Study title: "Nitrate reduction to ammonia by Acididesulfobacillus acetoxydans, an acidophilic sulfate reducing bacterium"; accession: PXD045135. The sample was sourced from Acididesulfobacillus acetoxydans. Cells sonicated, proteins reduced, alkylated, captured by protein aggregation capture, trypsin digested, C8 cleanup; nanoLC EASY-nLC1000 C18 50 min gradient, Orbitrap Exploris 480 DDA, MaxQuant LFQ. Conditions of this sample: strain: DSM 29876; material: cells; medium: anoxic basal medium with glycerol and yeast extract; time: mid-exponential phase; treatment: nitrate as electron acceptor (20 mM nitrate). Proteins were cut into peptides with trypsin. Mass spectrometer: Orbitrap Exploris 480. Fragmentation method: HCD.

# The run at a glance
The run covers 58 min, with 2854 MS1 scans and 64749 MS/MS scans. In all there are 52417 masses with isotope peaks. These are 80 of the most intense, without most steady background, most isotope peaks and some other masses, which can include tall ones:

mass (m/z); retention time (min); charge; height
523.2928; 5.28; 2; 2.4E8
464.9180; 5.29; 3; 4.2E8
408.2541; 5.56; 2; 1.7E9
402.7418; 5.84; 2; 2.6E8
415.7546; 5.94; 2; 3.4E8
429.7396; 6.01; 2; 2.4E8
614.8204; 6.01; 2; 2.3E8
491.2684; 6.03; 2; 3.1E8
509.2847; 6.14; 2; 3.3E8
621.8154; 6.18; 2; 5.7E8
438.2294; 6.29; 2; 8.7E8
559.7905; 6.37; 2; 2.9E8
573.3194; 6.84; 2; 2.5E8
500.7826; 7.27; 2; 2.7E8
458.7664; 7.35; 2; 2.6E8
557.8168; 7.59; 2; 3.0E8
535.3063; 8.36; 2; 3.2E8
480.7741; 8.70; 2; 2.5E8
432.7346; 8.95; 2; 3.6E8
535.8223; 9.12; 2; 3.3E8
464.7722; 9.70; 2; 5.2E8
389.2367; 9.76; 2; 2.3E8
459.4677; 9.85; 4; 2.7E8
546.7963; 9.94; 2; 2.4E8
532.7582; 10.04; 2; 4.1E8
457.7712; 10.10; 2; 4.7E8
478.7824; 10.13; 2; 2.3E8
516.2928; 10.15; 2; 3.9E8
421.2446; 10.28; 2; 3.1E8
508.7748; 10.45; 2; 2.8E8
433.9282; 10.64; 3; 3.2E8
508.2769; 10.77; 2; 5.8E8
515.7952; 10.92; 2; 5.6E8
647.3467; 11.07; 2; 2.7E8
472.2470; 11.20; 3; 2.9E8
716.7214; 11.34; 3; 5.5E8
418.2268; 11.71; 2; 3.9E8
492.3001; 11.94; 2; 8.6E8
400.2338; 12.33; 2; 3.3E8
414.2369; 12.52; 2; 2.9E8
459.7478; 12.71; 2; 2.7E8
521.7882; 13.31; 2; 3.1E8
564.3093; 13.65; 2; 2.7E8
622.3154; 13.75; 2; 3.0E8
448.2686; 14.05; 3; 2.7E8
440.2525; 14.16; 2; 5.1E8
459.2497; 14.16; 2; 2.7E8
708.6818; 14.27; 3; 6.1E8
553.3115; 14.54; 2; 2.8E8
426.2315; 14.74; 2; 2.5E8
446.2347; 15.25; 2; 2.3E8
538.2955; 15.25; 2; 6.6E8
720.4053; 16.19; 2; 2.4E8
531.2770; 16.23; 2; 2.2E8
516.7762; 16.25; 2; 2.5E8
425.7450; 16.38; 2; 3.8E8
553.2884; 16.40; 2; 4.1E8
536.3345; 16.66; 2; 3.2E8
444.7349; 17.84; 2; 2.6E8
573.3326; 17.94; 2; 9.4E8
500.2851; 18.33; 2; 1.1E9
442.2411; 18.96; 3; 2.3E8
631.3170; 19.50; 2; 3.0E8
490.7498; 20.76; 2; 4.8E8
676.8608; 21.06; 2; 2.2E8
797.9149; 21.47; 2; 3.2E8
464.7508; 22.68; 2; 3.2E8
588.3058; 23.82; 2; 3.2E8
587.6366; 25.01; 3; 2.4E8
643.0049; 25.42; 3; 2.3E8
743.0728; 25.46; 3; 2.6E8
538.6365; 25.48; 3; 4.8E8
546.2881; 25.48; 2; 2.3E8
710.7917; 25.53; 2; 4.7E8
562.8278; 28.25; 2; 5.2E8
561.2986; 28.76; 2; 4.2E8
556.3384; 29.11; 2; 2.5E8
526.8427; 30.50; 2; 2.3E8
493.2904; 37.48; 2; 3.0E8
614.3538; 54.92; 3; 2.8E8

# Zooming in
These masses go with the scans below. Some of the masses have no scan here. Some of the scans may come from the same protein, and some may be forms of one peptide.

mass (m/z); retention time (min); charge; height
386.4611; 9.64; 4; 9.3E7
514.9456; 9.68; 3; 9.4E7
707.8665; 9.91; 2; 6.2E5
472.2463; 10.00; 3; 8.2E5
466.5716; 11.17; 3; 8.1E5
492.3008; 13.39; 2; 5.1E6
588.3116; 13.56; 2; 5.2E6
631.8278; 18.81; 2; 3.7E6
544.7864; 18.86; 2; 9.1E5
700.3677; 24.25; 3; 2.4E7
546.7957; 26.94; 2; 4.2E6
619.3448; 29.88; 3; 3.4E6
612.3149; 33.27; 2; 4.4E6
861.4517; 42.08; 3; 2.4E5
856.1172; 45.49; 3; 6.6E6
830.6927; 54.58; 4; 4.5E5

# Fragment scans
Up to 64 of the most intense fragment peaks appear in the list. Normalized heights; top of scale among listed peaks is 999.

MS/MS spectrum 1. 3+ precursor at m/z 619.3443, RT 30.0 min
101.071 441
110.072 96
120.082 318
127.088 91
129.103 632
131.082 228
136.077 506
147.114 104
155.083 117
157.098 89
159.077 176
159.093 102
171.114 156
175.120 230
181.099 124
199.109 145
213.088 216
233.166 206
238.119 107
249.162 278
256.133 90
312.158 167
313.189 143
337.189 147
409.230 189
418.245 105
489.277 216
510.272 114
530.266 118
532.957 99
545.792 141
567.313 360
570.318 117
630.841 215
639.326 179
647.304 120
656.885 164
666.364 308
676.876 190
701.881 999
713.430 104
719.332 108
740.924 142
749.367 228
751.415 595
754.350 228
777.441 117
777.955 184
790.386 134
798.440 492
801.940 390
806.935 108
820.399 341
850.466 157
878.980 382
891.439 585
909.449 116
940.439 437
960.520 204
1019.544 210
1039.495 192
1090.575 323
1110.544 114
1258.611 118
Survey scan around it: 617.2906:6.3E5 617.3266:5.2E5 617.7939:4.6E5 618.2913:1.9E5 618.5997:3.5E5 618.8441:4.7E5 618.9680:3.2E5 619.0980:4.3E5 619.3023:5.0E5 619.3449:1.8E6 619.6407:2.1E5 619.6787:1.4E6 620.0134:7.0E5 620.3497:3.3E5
Peak annotations:
175.120,y(1)+ +R
489.277,y(5)+
749.367,y(7)+ +ME
820.399,y(8)+ +A
891.439,y(9)+ +A
1019.544,y(10)+ +K
510.272,y(10)++
1090.575,y(11)+ +A
545.792,y(11)++
630.841,y(13)++ +AV
666.364,y(14)++ +A
701.881,y(15)++ +A
751.415,y(16)++ +V
801.940,y(17)++ +T
850.466,y(18)++ +P
567.313,y(18)+++
878.980,y(19)++ +G
157.098,b(2)+ +VG
337.189,b(4)-H2O+
129.103,a(2)+
127.088,internal GP-CO
155.083,internal GP
171.114,internal VA
181.099,internal PT-H2O
199.109,internal PT
238.119,internal GPT-H2O
256.133,internal GPT
313.189,internal VAAA
Likeliest peptide: VGPTVAAAVAKAAMESGVAR
Match probability: 0.99
Close rivals: nothing close
Probably mixed in: SAQPDVFAVWDTEPHR, 3+, precursor 618.97. Ions: b(2)+ 159.077, y(3)+ 409.230, y(5)+ 639.326, y(6)+ 754.350, y(8)+ 1039.495, y(9)+ 1110.544

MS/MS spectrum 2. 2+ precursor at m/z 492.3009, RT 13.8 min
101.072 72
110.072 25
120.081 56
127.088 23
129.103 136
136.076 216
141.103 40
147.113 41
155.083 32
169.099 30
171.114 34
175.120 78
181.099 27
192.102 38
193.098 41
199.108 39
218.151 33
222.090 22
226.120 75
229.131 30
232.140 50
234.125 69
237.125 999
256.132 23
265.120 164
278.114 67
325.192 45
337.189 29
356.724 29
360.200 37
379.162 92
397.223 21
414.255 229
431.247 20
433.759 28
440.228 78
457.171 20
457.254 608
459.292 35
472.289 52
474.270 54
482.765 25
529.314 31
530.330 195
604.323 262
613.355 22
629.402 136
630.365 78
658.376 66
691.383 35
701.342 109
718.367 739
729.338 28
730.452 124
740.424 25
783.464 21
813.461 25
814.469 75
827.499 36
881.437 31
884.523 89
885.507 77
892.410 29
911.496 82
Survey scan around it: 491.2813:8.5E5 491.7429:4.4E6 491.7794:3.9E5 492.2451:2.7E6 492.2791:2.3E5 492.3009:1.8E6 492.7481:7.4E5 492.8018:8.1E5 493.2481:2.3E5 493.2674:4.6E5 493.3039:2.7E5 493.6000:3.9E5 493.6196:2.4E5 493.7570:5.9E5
Peak annotations:
147.113,y(1)+ +K
218.151,y(2)+ +A
459.292,y(5)+ +AAV
530.330,y(6)+ +A
629.402,y(7)+ +V
730.452,y(8)+ +T
827.499,y(9)+ +P
414.255,y(9)++
884.523,y(10)+ +G
356.724,y(8)-H2O++
433.759,y(10)-H2O++
337.189,b(4)-H2O+
129.103,a(2)+
Likeliest peptide: VGPTVAAAVAK
Match probability: 0.99
Close rivals: nothing close
Probably mixed in: TYNFPQGR, 2+, precursor 491.74. Ions: y(1)+ 175.120, y(2)+ 232.140, b(2)+ 265.120, y(3)+ 360.200, b(3)+ 379.162, y(4)+ 457.254, y(5)+ 604.323, y(6)+ 718.367, y(7)+ 881.437

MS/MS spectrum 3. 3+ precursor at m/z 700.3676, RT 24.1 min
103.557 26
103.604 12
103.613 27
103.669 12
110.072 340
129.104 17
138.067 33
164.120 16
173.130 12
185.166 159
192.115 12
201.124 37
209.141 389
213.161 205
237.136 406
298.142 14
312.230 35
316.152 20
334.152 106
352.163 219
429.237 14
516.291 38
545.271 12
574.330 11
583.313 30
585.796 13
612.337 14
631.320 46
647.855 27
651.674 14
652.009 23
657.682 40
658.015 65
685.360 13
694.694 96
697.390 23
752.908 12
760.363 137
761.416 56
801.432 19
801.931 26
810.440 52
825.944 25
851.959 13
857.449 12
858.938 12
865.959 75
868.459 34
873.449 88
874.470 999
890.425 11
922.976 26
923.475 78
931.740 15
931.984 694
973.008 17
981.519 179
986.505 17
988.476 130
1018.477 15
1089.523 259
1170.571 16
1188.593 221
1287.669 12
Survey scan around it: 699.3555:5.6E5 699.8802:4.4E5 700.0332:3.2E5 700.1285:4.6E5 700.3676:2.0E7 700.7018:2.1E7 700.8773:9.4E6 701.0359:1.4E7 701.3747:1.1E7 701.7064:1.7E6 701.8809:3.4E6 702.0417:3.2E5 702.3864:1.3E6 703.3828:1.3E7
Peak annotations:
574.330,y(5)+
612.337,y(10)++
647.855,y(11)++ +A
697.390,y(12)++ +V
761.416,y(13)++ +Q
825.944,y(14)++ +E
874.470,y(15)++ +P
583.313,y(15)+++
931.984,y(16)++ +D
981.519,y(17)++ +V
237.136,b(2)+ +HV
352.163,b(3)+ +D
685.360,y(6)-H2O+
752.908,y(13)-NH3++
865.959,y(15)-NH3++
922.976,y(16)-H2O++
923.475,y(16)-NH3++
973.008,y(17)-NH3++
334.152,b(3)-H2O+
209.141,a(2)+
694.694,prec-NH3+++
110.072,imm. H
Likeliest peptide: HVDPEQVAQHVRELTGRQ
Match probability: 0.99
Close rivals: nothing close
Probably mixed in: LVVTDIEDNNLR, 2+, precursor 700.88. Ions: b(2)+ 213.161, b(3)+ 312.230, y(4)+ 516.291, y(5)+ 631.320, y(6)+ 760.363, y(7)+ 873.449, y(8)+ 988.476, y(9)+ 1089.523, y(10)+ 1188.593, y(11)+ 1287.669

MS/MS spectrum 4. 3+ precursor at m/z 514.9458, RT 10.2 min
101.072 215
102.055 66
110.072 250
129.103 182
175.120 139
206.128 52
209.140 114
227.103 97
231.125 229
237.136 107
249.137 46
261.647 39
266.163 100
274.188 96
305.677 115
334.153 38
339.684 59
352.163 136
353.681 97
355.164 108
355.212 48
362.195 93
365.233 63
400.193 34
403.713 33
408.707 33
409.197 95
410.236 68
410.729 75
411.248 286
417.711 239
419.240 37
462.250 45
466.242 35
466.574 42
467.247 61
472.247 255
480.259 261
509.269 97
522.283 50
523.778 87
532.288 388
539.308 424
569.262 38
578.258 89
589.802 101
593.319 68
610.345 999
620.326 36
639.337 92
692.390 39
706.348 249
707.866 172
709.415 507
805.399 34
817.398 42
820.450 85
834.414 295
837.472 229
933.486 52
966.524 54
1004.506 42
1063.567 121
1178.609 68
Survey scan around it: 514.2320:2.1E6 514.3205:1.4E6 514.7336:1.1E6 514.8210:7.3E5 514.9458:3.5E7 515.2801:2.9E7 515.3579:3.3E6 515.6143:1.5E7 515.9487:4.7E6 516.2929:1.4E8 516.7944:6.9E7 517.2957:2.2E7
Peak annotations:
175.120,y(1)+ +R
274.188,y(2)+ +V
411.248,y(3)+ +H
206.128,y(3)++
539.308,y(4)+ +Q
610.345,y(5)+ +A
305.677,y(5)++
709.415,y(6)+ +V
355.212,y(6)++
837.472,y(7)+ +Q
419.240,y(7)++
966.524,y(8)+ +E
1063.567,y(9)+ +P
532.288,y(9)++
589.802,y(10)++ +D
639.337,y(11)++ +V
707.866,y(12)++ +H
472.247,y(12)+++
266.163,b(2)+ +KH
365.233,b(3)+ +V
480.259,b(4)+ +D
353.681,b(6)++ +PE
834.414,b(7)+ +Q
417.711,b(7)++
933.486,b(8)+ +V
467.247,b(8)++
522.283,y(4)-NH3+
261.647,y(4)-NH3++
593.319,y(5)-NH3+
692.390,y(6)-NH3+
820.450,y(7)-NH3+
410.729,y(7)-NH3++
523.778,y(9)-NH3++
249.137,b(2)-NH3+
462.250,b(4)-H2O+
408.707,b(7)-H2O++
409.197,b(7)-NH3++
509.269,prec-NH3+++
209.140,internal HV-CO
227.103,internal PE
237.136,internal HV
352.163,internal HVD
355.164,internal PEQ
101.072,imm. Q
102.055,imm. E
110.072,imm. H
Likeliest peptide: KHVDPEQVAQHVR
Match probability: 0.99
Close rivals: nothing close

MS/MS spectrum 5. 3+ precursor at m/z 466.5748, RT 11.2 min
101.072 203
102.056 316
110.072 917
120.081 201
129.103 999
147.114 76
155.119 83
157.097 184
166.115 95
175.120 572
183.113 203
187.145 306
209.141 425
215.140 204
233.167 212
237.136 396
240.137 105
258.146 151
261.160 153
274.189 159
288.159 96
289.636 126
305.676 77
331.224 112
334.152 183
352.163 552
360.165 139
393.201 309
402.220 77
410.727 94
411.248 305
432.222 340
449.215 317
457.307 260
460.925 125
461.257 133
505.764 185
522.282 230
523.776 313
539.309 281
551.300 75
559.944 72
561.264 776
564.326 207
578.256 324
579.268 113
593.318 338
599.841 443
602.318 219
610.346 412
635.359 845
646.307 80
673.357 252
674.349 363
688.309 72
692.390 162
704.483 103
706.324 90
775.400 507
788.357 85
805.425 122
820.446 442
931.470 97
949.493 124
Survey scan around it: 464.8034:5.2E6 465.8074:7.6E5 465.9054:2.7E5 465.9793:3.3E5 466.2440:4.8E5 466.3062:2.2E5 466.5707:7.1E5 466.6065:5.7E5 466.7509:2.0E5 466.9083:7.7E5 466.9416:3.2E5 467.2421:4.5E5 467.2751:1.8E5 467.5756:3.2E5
Peak annotations: -
Likeliest peptide: unidentified

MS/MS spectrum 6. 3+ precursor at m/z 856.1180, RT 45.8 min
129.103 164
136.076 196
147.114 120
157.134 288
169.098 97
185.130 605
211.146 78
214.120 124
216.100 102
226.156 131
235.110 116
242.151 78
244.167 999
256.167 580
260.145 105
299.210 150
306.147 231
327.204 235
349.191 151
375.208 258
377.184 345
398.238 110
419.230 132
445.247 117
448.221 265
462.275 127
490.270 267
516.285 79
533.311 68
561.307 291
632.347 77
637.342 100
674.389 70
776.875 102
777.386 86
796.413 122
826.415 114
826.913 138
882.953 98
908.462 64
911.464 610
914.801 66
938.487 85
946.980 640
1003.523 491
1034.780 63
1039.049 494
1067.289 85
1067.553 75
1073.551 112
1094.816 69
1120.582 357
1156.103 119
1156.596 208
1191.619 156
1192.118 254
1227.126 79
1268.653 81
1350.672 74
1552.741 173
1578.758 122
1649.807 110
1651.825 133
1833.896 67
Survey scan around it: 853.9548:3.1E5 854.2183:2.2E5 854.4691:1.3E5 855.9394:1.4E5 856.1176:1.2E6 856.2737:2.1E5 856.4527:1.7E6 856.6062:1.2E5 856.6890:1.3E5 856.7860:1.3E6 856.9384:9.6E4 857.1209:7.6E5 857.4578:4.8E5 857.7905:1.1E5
Peak annotations:
147.114,y(1)+ +K
244.167,y(2)+ +P
375.208,y(3)+ +M
637.342,y(5)+ +YV
908.462,y(7)+ +RD
1350.672,y(11)+
1552.741,y(13)+ +SD
776.875,y(13)++
1651.825,y(14)+ +V
826.415,y(14)++
882.953,y(15)++ +L
911.464,y(16)++ +G
946.980,y(17)++ +A
1003.523,y(18)++ +I
1039.049,y(19)++ +A
1120.582,y(20)++ +Y
1156.103,y(21)++ +A
1191.619,y(22)++ +A
1227.126,y(23)++ +A
185.130,b(2)+ +IA
256.167,b(3)+ +A
327.204,b(4)+ +A
490.270,b(5)+ +Y
561.307,b(6)+ +A
674.389,b(7)+ +I
129.103,y(1)-H2O+
226.156,y(2)-H2O+
157.134,a(2)+
299.210,a(4)+
462.275,a(5)+
533.311,a(6)+
214.120,internal AAA
235.110,internal AY
242.151,internal IAG
306.147,internal AAY
377.184,internal AAAY
419.230,internal AYAI
136.076,imm. Y
826.913,y(14)++ M+1
1156.596,y(21)++ M+1
1192.118,y(22)++ M+1
Likeliest peptide: IAAAYAIAGLVSDAELERDYVMPK
Match probability: 0.99
Close rivals: nothing close

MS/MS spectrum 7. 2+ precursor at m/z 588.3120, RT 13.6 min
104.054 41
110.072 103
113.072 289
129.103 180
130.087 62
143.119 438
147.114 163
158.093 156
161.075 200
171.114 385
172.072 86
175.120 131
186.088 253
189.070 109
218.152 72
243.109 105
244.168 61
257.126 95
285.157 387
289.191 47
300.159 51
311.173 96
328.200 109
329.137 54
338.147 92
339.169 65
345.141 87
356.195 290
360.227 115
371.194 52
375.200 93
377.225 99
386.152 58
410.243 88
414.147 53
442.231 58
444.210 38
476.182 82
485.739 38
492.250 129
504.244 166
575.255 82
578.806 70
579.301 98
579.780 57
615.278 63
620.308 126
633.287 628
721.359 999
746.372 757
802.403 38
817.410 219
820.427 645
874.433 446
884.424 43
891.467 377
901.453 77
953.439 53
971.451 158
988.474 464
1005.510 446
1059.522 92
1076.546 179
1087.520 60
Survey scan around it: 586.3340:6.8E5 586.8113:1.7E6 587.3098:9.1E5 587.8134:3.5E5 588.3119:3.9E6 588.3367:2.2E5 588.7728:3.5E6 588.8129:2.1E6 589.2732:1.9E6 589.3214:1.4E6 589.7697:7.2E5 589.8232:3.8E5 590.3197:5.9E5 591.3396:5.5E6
Peak annotations:
147.114,y(1)+ +K
377.225,y(3)+ +MV
492.250,y(4)+ +D
620.308,y(5)+ +Q
721.359,y(6)+ +T
820.427,y(7)+ +V
891.467,y(8)+ +A
1005.510,y(9)+ +N
1076.546,y(10)+ +A
171.114,b(2)+ +VA
285.157,b(3)+ +N
356.195,b(4)+ +A
129.103,y(1)-H2O+
130.087,y(1)-NH3+
874.433,y(8)-NH3+
988.474,y(9)-NH3+
1059.522,y(10)-NH3+
339.169,b(4)-NH3+
143.119,a(2)+
328.200,a(4)+
579.301,prec-H2O++
158.093,internal AN-CO
186.088,internal AN
257.126,internal ANA
345.141,internal TQD
444.210,internal VTQD
476.182,internal TQDM
104.054,imm. M
Likeliest peptide: VANAVTQDMVK
Match probability: 0.99
Close rivals: nothing close

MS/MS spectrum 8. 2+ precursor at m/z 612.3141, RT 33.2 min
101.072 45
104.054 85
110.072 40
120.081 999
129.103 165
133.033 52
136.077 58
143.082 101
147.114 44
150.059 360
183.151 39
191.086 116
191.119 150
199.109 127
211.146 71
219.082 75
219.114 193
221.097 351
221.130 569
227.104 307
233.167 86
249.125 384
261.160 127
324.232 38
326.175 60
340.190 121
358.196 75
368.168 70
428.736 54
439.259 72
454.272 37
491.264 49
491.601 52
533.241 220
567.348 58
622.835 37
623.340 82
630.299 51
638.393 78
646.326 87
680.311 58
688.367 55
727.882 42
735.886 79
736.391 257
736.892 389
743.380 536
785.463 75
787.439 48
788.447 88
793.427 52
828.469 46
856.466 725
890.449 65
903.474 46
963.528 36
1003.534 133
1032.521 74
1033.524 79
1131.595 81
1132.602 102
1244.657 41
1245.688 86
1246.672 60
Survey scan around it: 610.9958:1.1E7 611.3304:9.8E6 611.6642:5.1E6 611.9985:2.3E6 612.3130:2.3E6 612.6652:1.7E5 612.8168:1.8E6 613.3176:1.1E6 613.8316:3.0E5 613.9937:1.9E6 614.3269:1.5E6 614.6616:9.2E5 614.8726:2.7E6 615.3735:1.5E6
Peak annotations:
150.059,y(1)+ +M
221.097,y(2)+ +A
368.168,y(3)+ +F
219.082,b(2)+ +SM
533.241,b(5)+ +AKD
630.299,b(6)+ +P
743.380,b(7)+ +I
856.466,b(8)+ +I
428.736,b(8)++
1003.534,b(9)+ +F
191.086,a(2)+
828.469,a(8)+
183.151,internal PI-CO
191.119,internal FA-CO
211.146,internal PI
219.114,internal FA
233.167,internal IF-CO
261.160,internal IF
324.232,internal PII
326.175,internal DPI
439.259,internal DPII
454.272,internal KDPI
104.054,imm. M
120.081,imm. F
Likeliest peptide: SMAKDPIIFAM
Match probability: 0.99
Close rivals: nothing close

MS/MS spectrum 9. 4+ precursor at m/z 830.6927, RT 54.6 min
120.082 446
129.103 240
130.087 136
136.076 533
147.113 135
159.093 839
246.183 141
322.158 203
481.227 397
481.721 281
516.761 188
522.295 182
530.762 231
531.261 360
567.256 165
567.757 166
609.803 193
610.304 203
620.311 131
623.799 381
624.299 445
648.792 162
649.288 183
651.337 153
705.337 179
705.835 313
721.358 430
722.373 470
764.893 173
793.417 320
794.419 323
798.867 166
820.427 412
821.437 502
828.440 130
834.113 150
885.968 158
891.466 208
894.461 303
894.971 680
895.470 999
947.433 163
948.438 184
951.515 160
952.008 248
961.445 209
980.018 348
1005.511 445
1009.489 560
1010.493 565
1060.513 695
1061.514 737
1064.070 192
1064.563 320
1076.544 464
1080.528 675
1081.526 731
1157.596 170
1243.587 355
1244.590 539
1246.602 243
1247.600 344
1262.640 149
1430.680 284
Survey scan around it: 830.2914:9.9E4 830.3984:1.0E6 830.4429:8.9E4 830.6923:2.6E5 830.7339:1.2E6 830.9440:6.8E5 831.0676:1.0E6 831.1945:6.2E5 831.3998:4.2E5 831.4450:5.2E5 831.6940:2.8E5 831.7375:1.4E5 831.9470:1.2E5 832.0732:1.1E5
Against scan 7, this peptide measures about 2144.13 Da heavier. Recurring here: that scan's y(1)+, y(5)+, y(6)+, y(7)+, y(8)+, y(9)+ and y(10)+.
Peak annotations:
147.113,y(1)+ +K
246.183,y(2)+ +V
620.311,y(5)+ +QDM
721.358,y(6)+ +T
820.427,y(7)+ +V
891.466,y(8)+ +A
1005.511,y(9)+ +N
1076.544,y(10)+ +A
1262.640,y(12)+ +SV
1157.596,b(11)+
764.893,b(15)++
821.437,b(16)++ +I
894.971,b(17)++ +F
951.515,b(18)++ +I
980.018,b(19)++ +G
834.113,b(25)+++
129.103,y(1)-H2O+
130.087,y(1)-NH3+
885.968,b(17)-H2O++
1064.070,b(21)-H2O++
1064.563,b(21)-NH3++
120.082,imm. F
895.470,b(17)++ M+1
Likeliest peptide: EMVKGDLAEALKGADIFIGVSVANAVTQDMVK
Match probability: 0.90
Close rivals: nothing close
Probably mixed in: IPENPHDSAVWYADTAAEFEVK, 3+, precursor 830.40. Ions: y(4)+ 522.295, y(5)+ 651.337, y(6)+ 722.373, y(7)+ 793.417, y(8)+ 894.461, b(9)+ 961.445, y(9)+ 1009.489, b(10)+ 1060.513, y(10)+ 1080.528, y(11)+ 1243.587

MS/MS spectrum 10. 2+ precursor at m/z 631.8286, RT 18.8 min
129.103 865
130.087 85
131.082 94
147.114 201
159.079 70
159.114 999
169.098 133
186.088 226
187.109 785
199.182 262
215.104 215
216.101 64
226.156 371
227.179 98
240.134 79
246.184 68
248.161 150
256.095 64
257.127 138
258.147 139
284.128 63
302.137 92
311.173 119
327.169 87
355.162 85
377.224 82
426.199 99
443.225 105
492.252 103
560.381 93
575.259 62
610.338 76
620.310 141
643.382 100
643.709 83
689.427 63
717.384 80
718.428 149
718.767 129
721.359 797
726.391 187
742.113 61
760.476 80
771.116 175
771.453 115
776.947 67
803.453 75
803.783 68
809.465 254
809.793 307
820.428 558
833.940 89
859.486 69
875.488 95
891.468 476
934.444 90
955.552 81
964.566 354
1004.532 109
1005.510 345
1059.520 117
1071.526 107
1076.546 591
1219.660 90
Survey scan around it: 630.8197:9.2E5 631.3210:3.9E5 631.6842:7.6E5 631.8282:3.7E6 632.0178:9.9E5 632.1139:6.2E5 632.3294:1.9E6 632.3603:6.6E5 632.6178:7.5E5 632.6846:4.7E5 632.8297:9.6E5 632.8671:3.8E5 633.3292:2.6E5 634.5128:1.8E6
Compared with scan 7, the neutral mass is about 87.03 Da heavier. The peaks in common include scan 7's y(3)+, y(4)+, y(5)+, y(6)+, y(7)+, y(8)+, y(9)+ and y(10)+. Shifted by that mass: that scan's b(2)+ to 258.147 (b(3)+ here), b(4)+ to 443.225 (b(5)+ here).
Peak annotations:
147.114,y(1)+ +K
246.184,y(2)+ +V
377.224,y(3)+ +M
492.252,y(4)+ +D
620.310,y(5)+ +Q
721.359,y(6)+ +T
820.428,y(7)+ +V
891.468,y(8)+ +A
1005.510,y(9)+ +N
1076.546,y(10)+ +A
187.109,b(2)+ +SV
258.147,b(3)+ +A
443.225,b(5)+ +NA
129.103,y(1)-H2O+
130.087,y(1)-NH3+
1059.520,y(10)-NH3+
169.098,b(2)-H2O+
240.134,b(3)-H2O+
355.162,b(4)-NH3+
426.199,b(5)-NH3+
159.114,a(2)+
186.088,internal AN
257.127,internal ANA
Likeliest peptide: SVANAVTQDMVK
Match probability: 0.99
Close rivals: nothing close

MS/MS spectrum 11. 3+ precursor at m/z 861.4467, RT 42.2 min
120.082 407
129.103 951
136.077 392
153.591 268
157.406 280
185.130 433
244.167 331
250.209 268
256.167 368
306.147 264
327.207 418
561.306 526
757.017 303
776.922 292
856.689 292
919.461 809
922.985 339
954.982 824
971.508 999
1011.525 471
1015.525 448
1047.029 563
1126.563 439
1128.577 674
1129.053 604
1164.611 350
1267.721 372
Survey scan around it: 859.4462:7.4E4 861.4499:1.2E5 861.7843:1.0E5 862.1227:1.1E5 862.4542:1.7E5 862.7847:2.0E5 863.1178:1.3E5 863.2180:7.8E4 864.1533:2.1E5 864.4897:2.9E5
Relative to scan 6, this peptide measures about 15.99 Da heavier. The peaks in common include that scan's b(2)+, b(3)+, b(4)+, b(6)+ and y(2)+. Moved by the same mass, divided by the ion's charge: scan 6's y(16)++ to 919.461, y(17)++ to 954.982, y(18)++ to 1011.525, y(20)++ to 1128.577.
Peak annotations:
244.167,y(2)+ +PK
919.461,y(16)++
954.982,y(17)++ +A
1011.525,y(18)++ +I
1128.577,y(20)++ +YA
185.130,b(2)+ +IA
256.167,b(3)+ +A
327.207,b(4)+ +A
561.306,b(6)+ +YA
1047.029,b(20)++
129.103,y(1)-H2O+
922.985,y(17)-CH4SO++
306.147,internal AAY
136.077,imm. Y
Likeliest peptide: IAAAYAIAGLVSDAELERDYVM[+15.9949]PK
Match probability: 0.90
Close rivals: nothing close

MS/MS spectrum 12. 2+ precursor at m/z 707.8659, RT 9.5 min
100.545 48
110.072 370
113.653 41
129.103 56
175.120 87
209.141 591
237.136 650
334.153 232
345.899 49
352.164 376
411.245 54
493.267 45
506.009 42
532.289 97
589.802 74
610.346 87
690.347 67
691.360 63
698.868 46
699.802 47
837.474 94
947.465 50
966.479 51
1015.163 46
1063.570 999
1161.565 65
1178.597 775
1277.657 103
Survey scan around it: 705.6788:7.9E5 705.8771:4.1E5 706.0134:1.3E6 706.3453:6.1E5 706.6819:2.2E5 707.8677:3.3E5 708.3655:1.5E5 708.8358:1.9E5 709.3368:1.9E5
Compared with scan 4, the neutral mass is about 128.10 Da lighter. The peaks in common include scan 4's y(1)+, y(3)+, y(5)+, y(7)+, y(9)+, y(9)++ and y(10)++. Moved by the same mass: that scan's b(3)+ to 237.136 (b(2)+ here), b(4)+ to 352.164 (b(3)+ here).
Peak annotations:
175.120,y(1)+ +R
411.245,y(3)+ +HV
610.346,y(5)+ +AQ
837.474,y(7)+ +QV
1063.570,y(9)+ +PE
532.289,y(9)++
1178.597,y(10)+ +D
589.802,y(10)++
1277.657,y(11)+ +V
237.136,b(2)+ +HV
352.164,b(3)+ +D
1161.565,y(10)-NH3+
334.153,b(3)-H2O+
209.141,a(2)+
698.868,prec-H2O++
110.072,imm. H
Likeliest peptide: HVDPEQVAQHVR
Match probability: 0.99
Close rivals: nothing close

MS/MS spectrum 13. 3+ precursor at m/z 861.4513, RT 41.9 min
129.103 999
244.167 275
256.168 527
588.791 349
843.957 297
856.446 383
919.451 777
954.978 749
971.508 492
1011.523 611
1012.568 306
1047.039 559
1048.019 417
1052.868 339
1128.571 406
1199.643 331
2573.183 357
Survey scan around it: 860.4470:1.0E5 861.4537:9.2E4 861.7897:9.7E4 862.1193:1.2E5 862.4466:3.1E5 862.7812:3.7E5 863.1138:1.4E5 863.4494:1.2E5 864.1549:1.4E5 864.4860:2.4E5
The same precursor as scan 11 and at about the same time. Recurring here: that scan's b(3)+, b(20)++, y(2)+, y(17)++, y(18)++ and y(20)++.
Peak annotations:
244.167,y(2)+ +PK
954.978,y(17)++
1011.523,y(18)++ +I
1128.571,y(20)++ +YA
256.168,b(3)+ +IAA
1047.039,b(20)++
129.103,y(1)-H2O+
Likeliest peptide: IAAAYAIAGLVSDAELERDYVM[+15.9949]PK
Match probability: 0.90
Close rivals: nothing close

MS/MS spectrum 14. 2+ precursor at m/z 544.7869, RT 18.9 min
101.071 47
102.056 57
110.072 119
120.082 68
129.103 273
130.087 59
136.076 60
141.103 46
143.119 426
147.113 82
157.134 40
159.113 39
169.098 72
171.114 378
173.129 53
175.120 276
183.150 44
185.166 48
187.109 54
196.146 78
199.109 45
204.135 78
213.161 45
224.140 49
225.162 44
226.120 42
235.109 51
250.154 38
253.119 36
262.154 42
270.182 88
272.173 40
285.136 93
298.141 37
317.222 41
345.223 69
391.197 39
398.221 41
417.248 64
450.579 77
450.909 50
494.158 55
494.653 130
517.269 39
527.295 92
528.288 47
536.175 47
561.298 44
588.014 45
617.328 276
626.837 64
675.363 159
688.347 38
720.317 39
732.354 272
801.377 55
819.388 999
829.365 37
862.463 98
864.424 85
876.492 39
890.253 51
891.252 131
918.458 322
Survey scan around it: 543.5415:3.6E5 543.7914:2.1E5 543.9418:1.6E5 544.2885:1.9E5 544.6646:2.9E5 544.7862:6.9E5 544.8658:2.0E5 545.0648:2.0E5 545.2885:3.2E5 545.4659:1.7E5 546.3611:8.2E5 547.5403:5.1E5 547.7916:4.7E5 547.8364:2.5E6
Peak annotations:
175.120,y(1)+ +R
417.248,y(3)+ +LE
617.328,y(5)+ +AE
732.354,y(6)+ +D
819.388,y(7)+ +S
918.458,y(8)+ +V
171.114,b(2)+ +GL
270.182,b(3)+ +V
801.377,y(7)-H2O+
143.119,a(2)+
159.113,internal VS-CO
169.098,internal VS-H2O
185.166,internal LV-CO
187.109,internal VS
213.161,internal LV
102.056,imm. E
Likeliest peptide: GLVSDAELER
Match probability: 0.99
Close rivals: nothing close

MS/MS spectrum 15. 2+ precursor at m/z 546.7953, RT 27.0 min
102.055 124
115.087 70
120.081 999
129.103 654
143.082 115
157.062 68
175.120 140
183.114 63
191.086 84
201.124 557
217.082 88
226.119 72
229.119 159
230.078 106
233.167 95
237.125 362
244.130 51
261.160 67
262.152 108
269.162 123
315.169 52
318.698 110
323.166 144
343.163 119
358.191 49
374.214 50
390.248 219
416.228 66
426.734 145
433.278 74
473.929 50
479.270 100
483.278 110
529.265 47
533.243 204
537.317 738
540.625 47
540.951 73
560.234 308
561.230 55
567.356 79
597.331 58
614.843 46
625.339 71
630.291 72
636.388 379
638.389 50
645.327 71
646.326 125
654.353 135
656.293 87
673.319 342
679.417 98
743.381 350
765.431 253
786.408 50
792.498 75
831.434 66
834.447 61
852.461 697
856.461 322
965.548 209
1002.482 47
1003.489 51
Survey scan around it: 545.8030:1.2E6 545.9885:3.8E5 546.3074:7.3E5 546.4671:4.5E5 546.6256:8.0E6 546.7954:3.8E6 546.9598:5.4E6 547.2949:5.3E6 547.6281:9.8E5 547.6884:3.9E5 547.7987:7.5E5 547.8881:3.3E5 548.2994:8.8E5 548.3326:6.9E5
Against scan 8, the neutral mass is about 131.04 Da lighter. Recurring here: scan 8's b(5)+, b(6)+, b(7)+ and b(8)+. Shifted by that mass: that scan's y(3)+ to 237.125 (y(2)+ here).
Peak annotations:
237.125,y(2)+ +FA
533.243,b(5)+
630.291,b(6)+ +P
743.381,b(7)+ +I
856.461,b(8)+ +I
191.086,a(2)+
315.169,internal AKD
120.081,imm. F
Likeliest peptide: SMAKDPIIFA
Match probability: 0.55
Close rivals: nothing close

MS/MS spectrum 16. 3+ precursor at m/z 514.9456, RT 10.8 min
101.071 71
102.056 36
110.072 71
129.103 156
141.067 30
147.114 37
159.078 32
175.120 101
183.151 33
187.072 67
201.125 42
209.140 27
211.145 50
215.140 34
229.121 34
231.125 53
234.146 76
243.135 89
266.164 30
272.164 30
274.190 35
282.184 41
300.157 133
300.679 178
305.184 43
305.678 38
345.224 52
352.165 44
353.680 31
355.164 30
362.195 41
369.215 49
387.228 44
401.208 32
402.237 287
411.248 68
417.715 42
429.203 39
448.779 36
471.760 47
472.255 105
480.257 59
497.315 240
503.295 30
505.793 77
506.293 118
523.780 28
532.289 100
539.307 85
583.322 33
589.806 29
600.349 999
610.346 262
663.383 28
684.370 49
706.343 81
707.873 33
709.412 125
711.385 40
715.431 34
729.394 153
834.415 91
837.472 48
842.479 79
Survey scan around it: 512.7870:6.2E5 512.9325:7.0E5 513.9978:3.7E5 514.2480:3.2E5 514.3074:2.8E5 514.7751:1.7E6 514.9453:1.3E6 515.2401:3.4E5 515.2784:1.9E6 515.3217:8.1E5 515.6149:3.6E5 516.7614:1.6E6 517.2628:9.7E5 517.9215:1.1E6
Same precursor as scan 4. Recurring here: scan 4's y(4)+, y(5)+, y(5)++, y(6)+, y(7)+, y(9)++, y(10)++ and y(12)++.
Peak annotations:
175.120,y(1)+ +R
274.190,y(2)+ +V
411.248,y(3)+ +H
539.307,y(4)+ +Q
610.346,y(5)+ +A
305.678,y(5)++
709.412,y(6)+ +V
837.472,y(7)+ +Q
532.289,y(9)++ +PE
589.806,y(10)++ +D
707.873,y(12)++ +HV
266.164,b(2)+ +KH
480.257,b(4)+ +VD
706.343,b(6)+ +PE
353.680,b(6)++
834.415,b(7)+ +Q
417.715,b(7)++
523.780,y(9)-NH3++
352.165,internal HVD
355.164,internal PEQ
101.071,imm. Q
102.056,imm. E
110.072,imm. H
Likeliest peptide: KHVDPEQVAQHVR
Match probability: 0.99
Close rivals: nothing close
Probably mixed in: ADLEPQTVR, 2+, precursor 514.77. Ions: b(2)+ 187.072, b(3)+ 300.157, b(4)+ 429.203, y(4)+ 503.295, y(5)+ 600.349, y(6)+ 729.394, y(7)+ 842.479

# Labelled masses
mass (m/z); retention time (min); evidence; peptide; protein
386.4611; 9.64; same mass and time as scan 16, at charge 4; KHVDPEQVAQHVR; Malate dehydrogenase (Oxaloacetate-decarboxylating) (A0A8S0XCG2)
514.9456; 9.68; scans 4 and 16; KHVDPEQVAQHVR; Malate dehydrogenase (Oxaloacetate-decarboxylating) (A0A8S0XCG2)
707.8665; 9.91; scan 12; HVDPEQVAQHVR; Malate dehydrogenase (Oxaloacetate-decarboxylating) (A0A8S0XCG2)
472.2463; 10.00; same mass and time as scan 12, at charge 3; HVDPEQVAQHVR; Malate dehydrogenase (Oxaloacetate-decarboxylating) (A0A8S0XCG2)
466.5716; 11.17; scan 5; no label; -
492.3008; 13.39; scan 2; VGPTVAAAVAK; Malate dehydrogenase (Oxaloacetate-decarboxylating) (A0A8S0XCG2)
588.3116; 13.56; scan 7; VANAVTQDMVK; Malate dehydrogenase (Oxaloacetate-decarboxylating) (A0A8S0XCG2)
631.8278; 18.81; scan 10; SVANAVTQDMVK; Malate dehydrogenase (Oxaloacetate-decarboxylating) (A0A8S0XCG2)
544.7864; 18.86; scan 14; GLVSDAELER; Malate dehydrogenase (Oxaloacetate-decarboxylating) (A0A8S0XCG2)
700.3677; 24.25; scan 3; HVDPEQVAQHVRELTGRQ; Malate dehydrogenase (Oxaloacetate-decarboxylating) (A0A8S0XCG2)
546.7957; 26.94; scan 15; SMAKDPIIFA (uncertain); Malate dehydrogenase (Oxaloacetate-decarboxylating) (A0A8S0XCG2), if the peptide is right
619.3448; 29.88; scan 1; VGPTVAAAVAKAAMESGVAR; Malate dehydrogenase (Oxaloacetate-decarboxylating) (A0A8S0XCG2)
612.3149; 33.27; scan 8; SMAKDPIIFAM; Malate dehydrogenase (Oxaloacetate-decarboxylating) (A0A8S0XCG2)
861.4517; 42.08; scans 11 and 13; IAAAYAIAGLVSDAELERDYVM[+15.9949]PK; Malate dehydrogenase (Oxaloacetate-decarboxylating) (A0A8S0XCG2)
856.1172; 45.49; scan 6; IAAAYAIAGLVSDAELERDYVMPK; Malate dehydrogenase (Oxaloacetate-decarboxylating) (A0A8S0XCG2)
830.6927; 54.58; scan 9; EMVKGDLAEALKGADIFIGVSVANAVTQDMVK; Malate dehydrogenase (Oxaloacetate-decarboxylating) (A0A8S0XCG2)

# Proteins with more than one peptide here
- Scans 1, 2, 3, 4, 6, 7, 8, 9, 10, 11, 12, 13, 14 and 16: 11 peptides of Malate dehydrogenase (Oxaloacetate-decarboxylating) (DEACI_2825, A0A8S0XCG2). These scans cover residues 242-284, 342-365 and 371-409 of its 409 residues. Scan 15 may belong here too.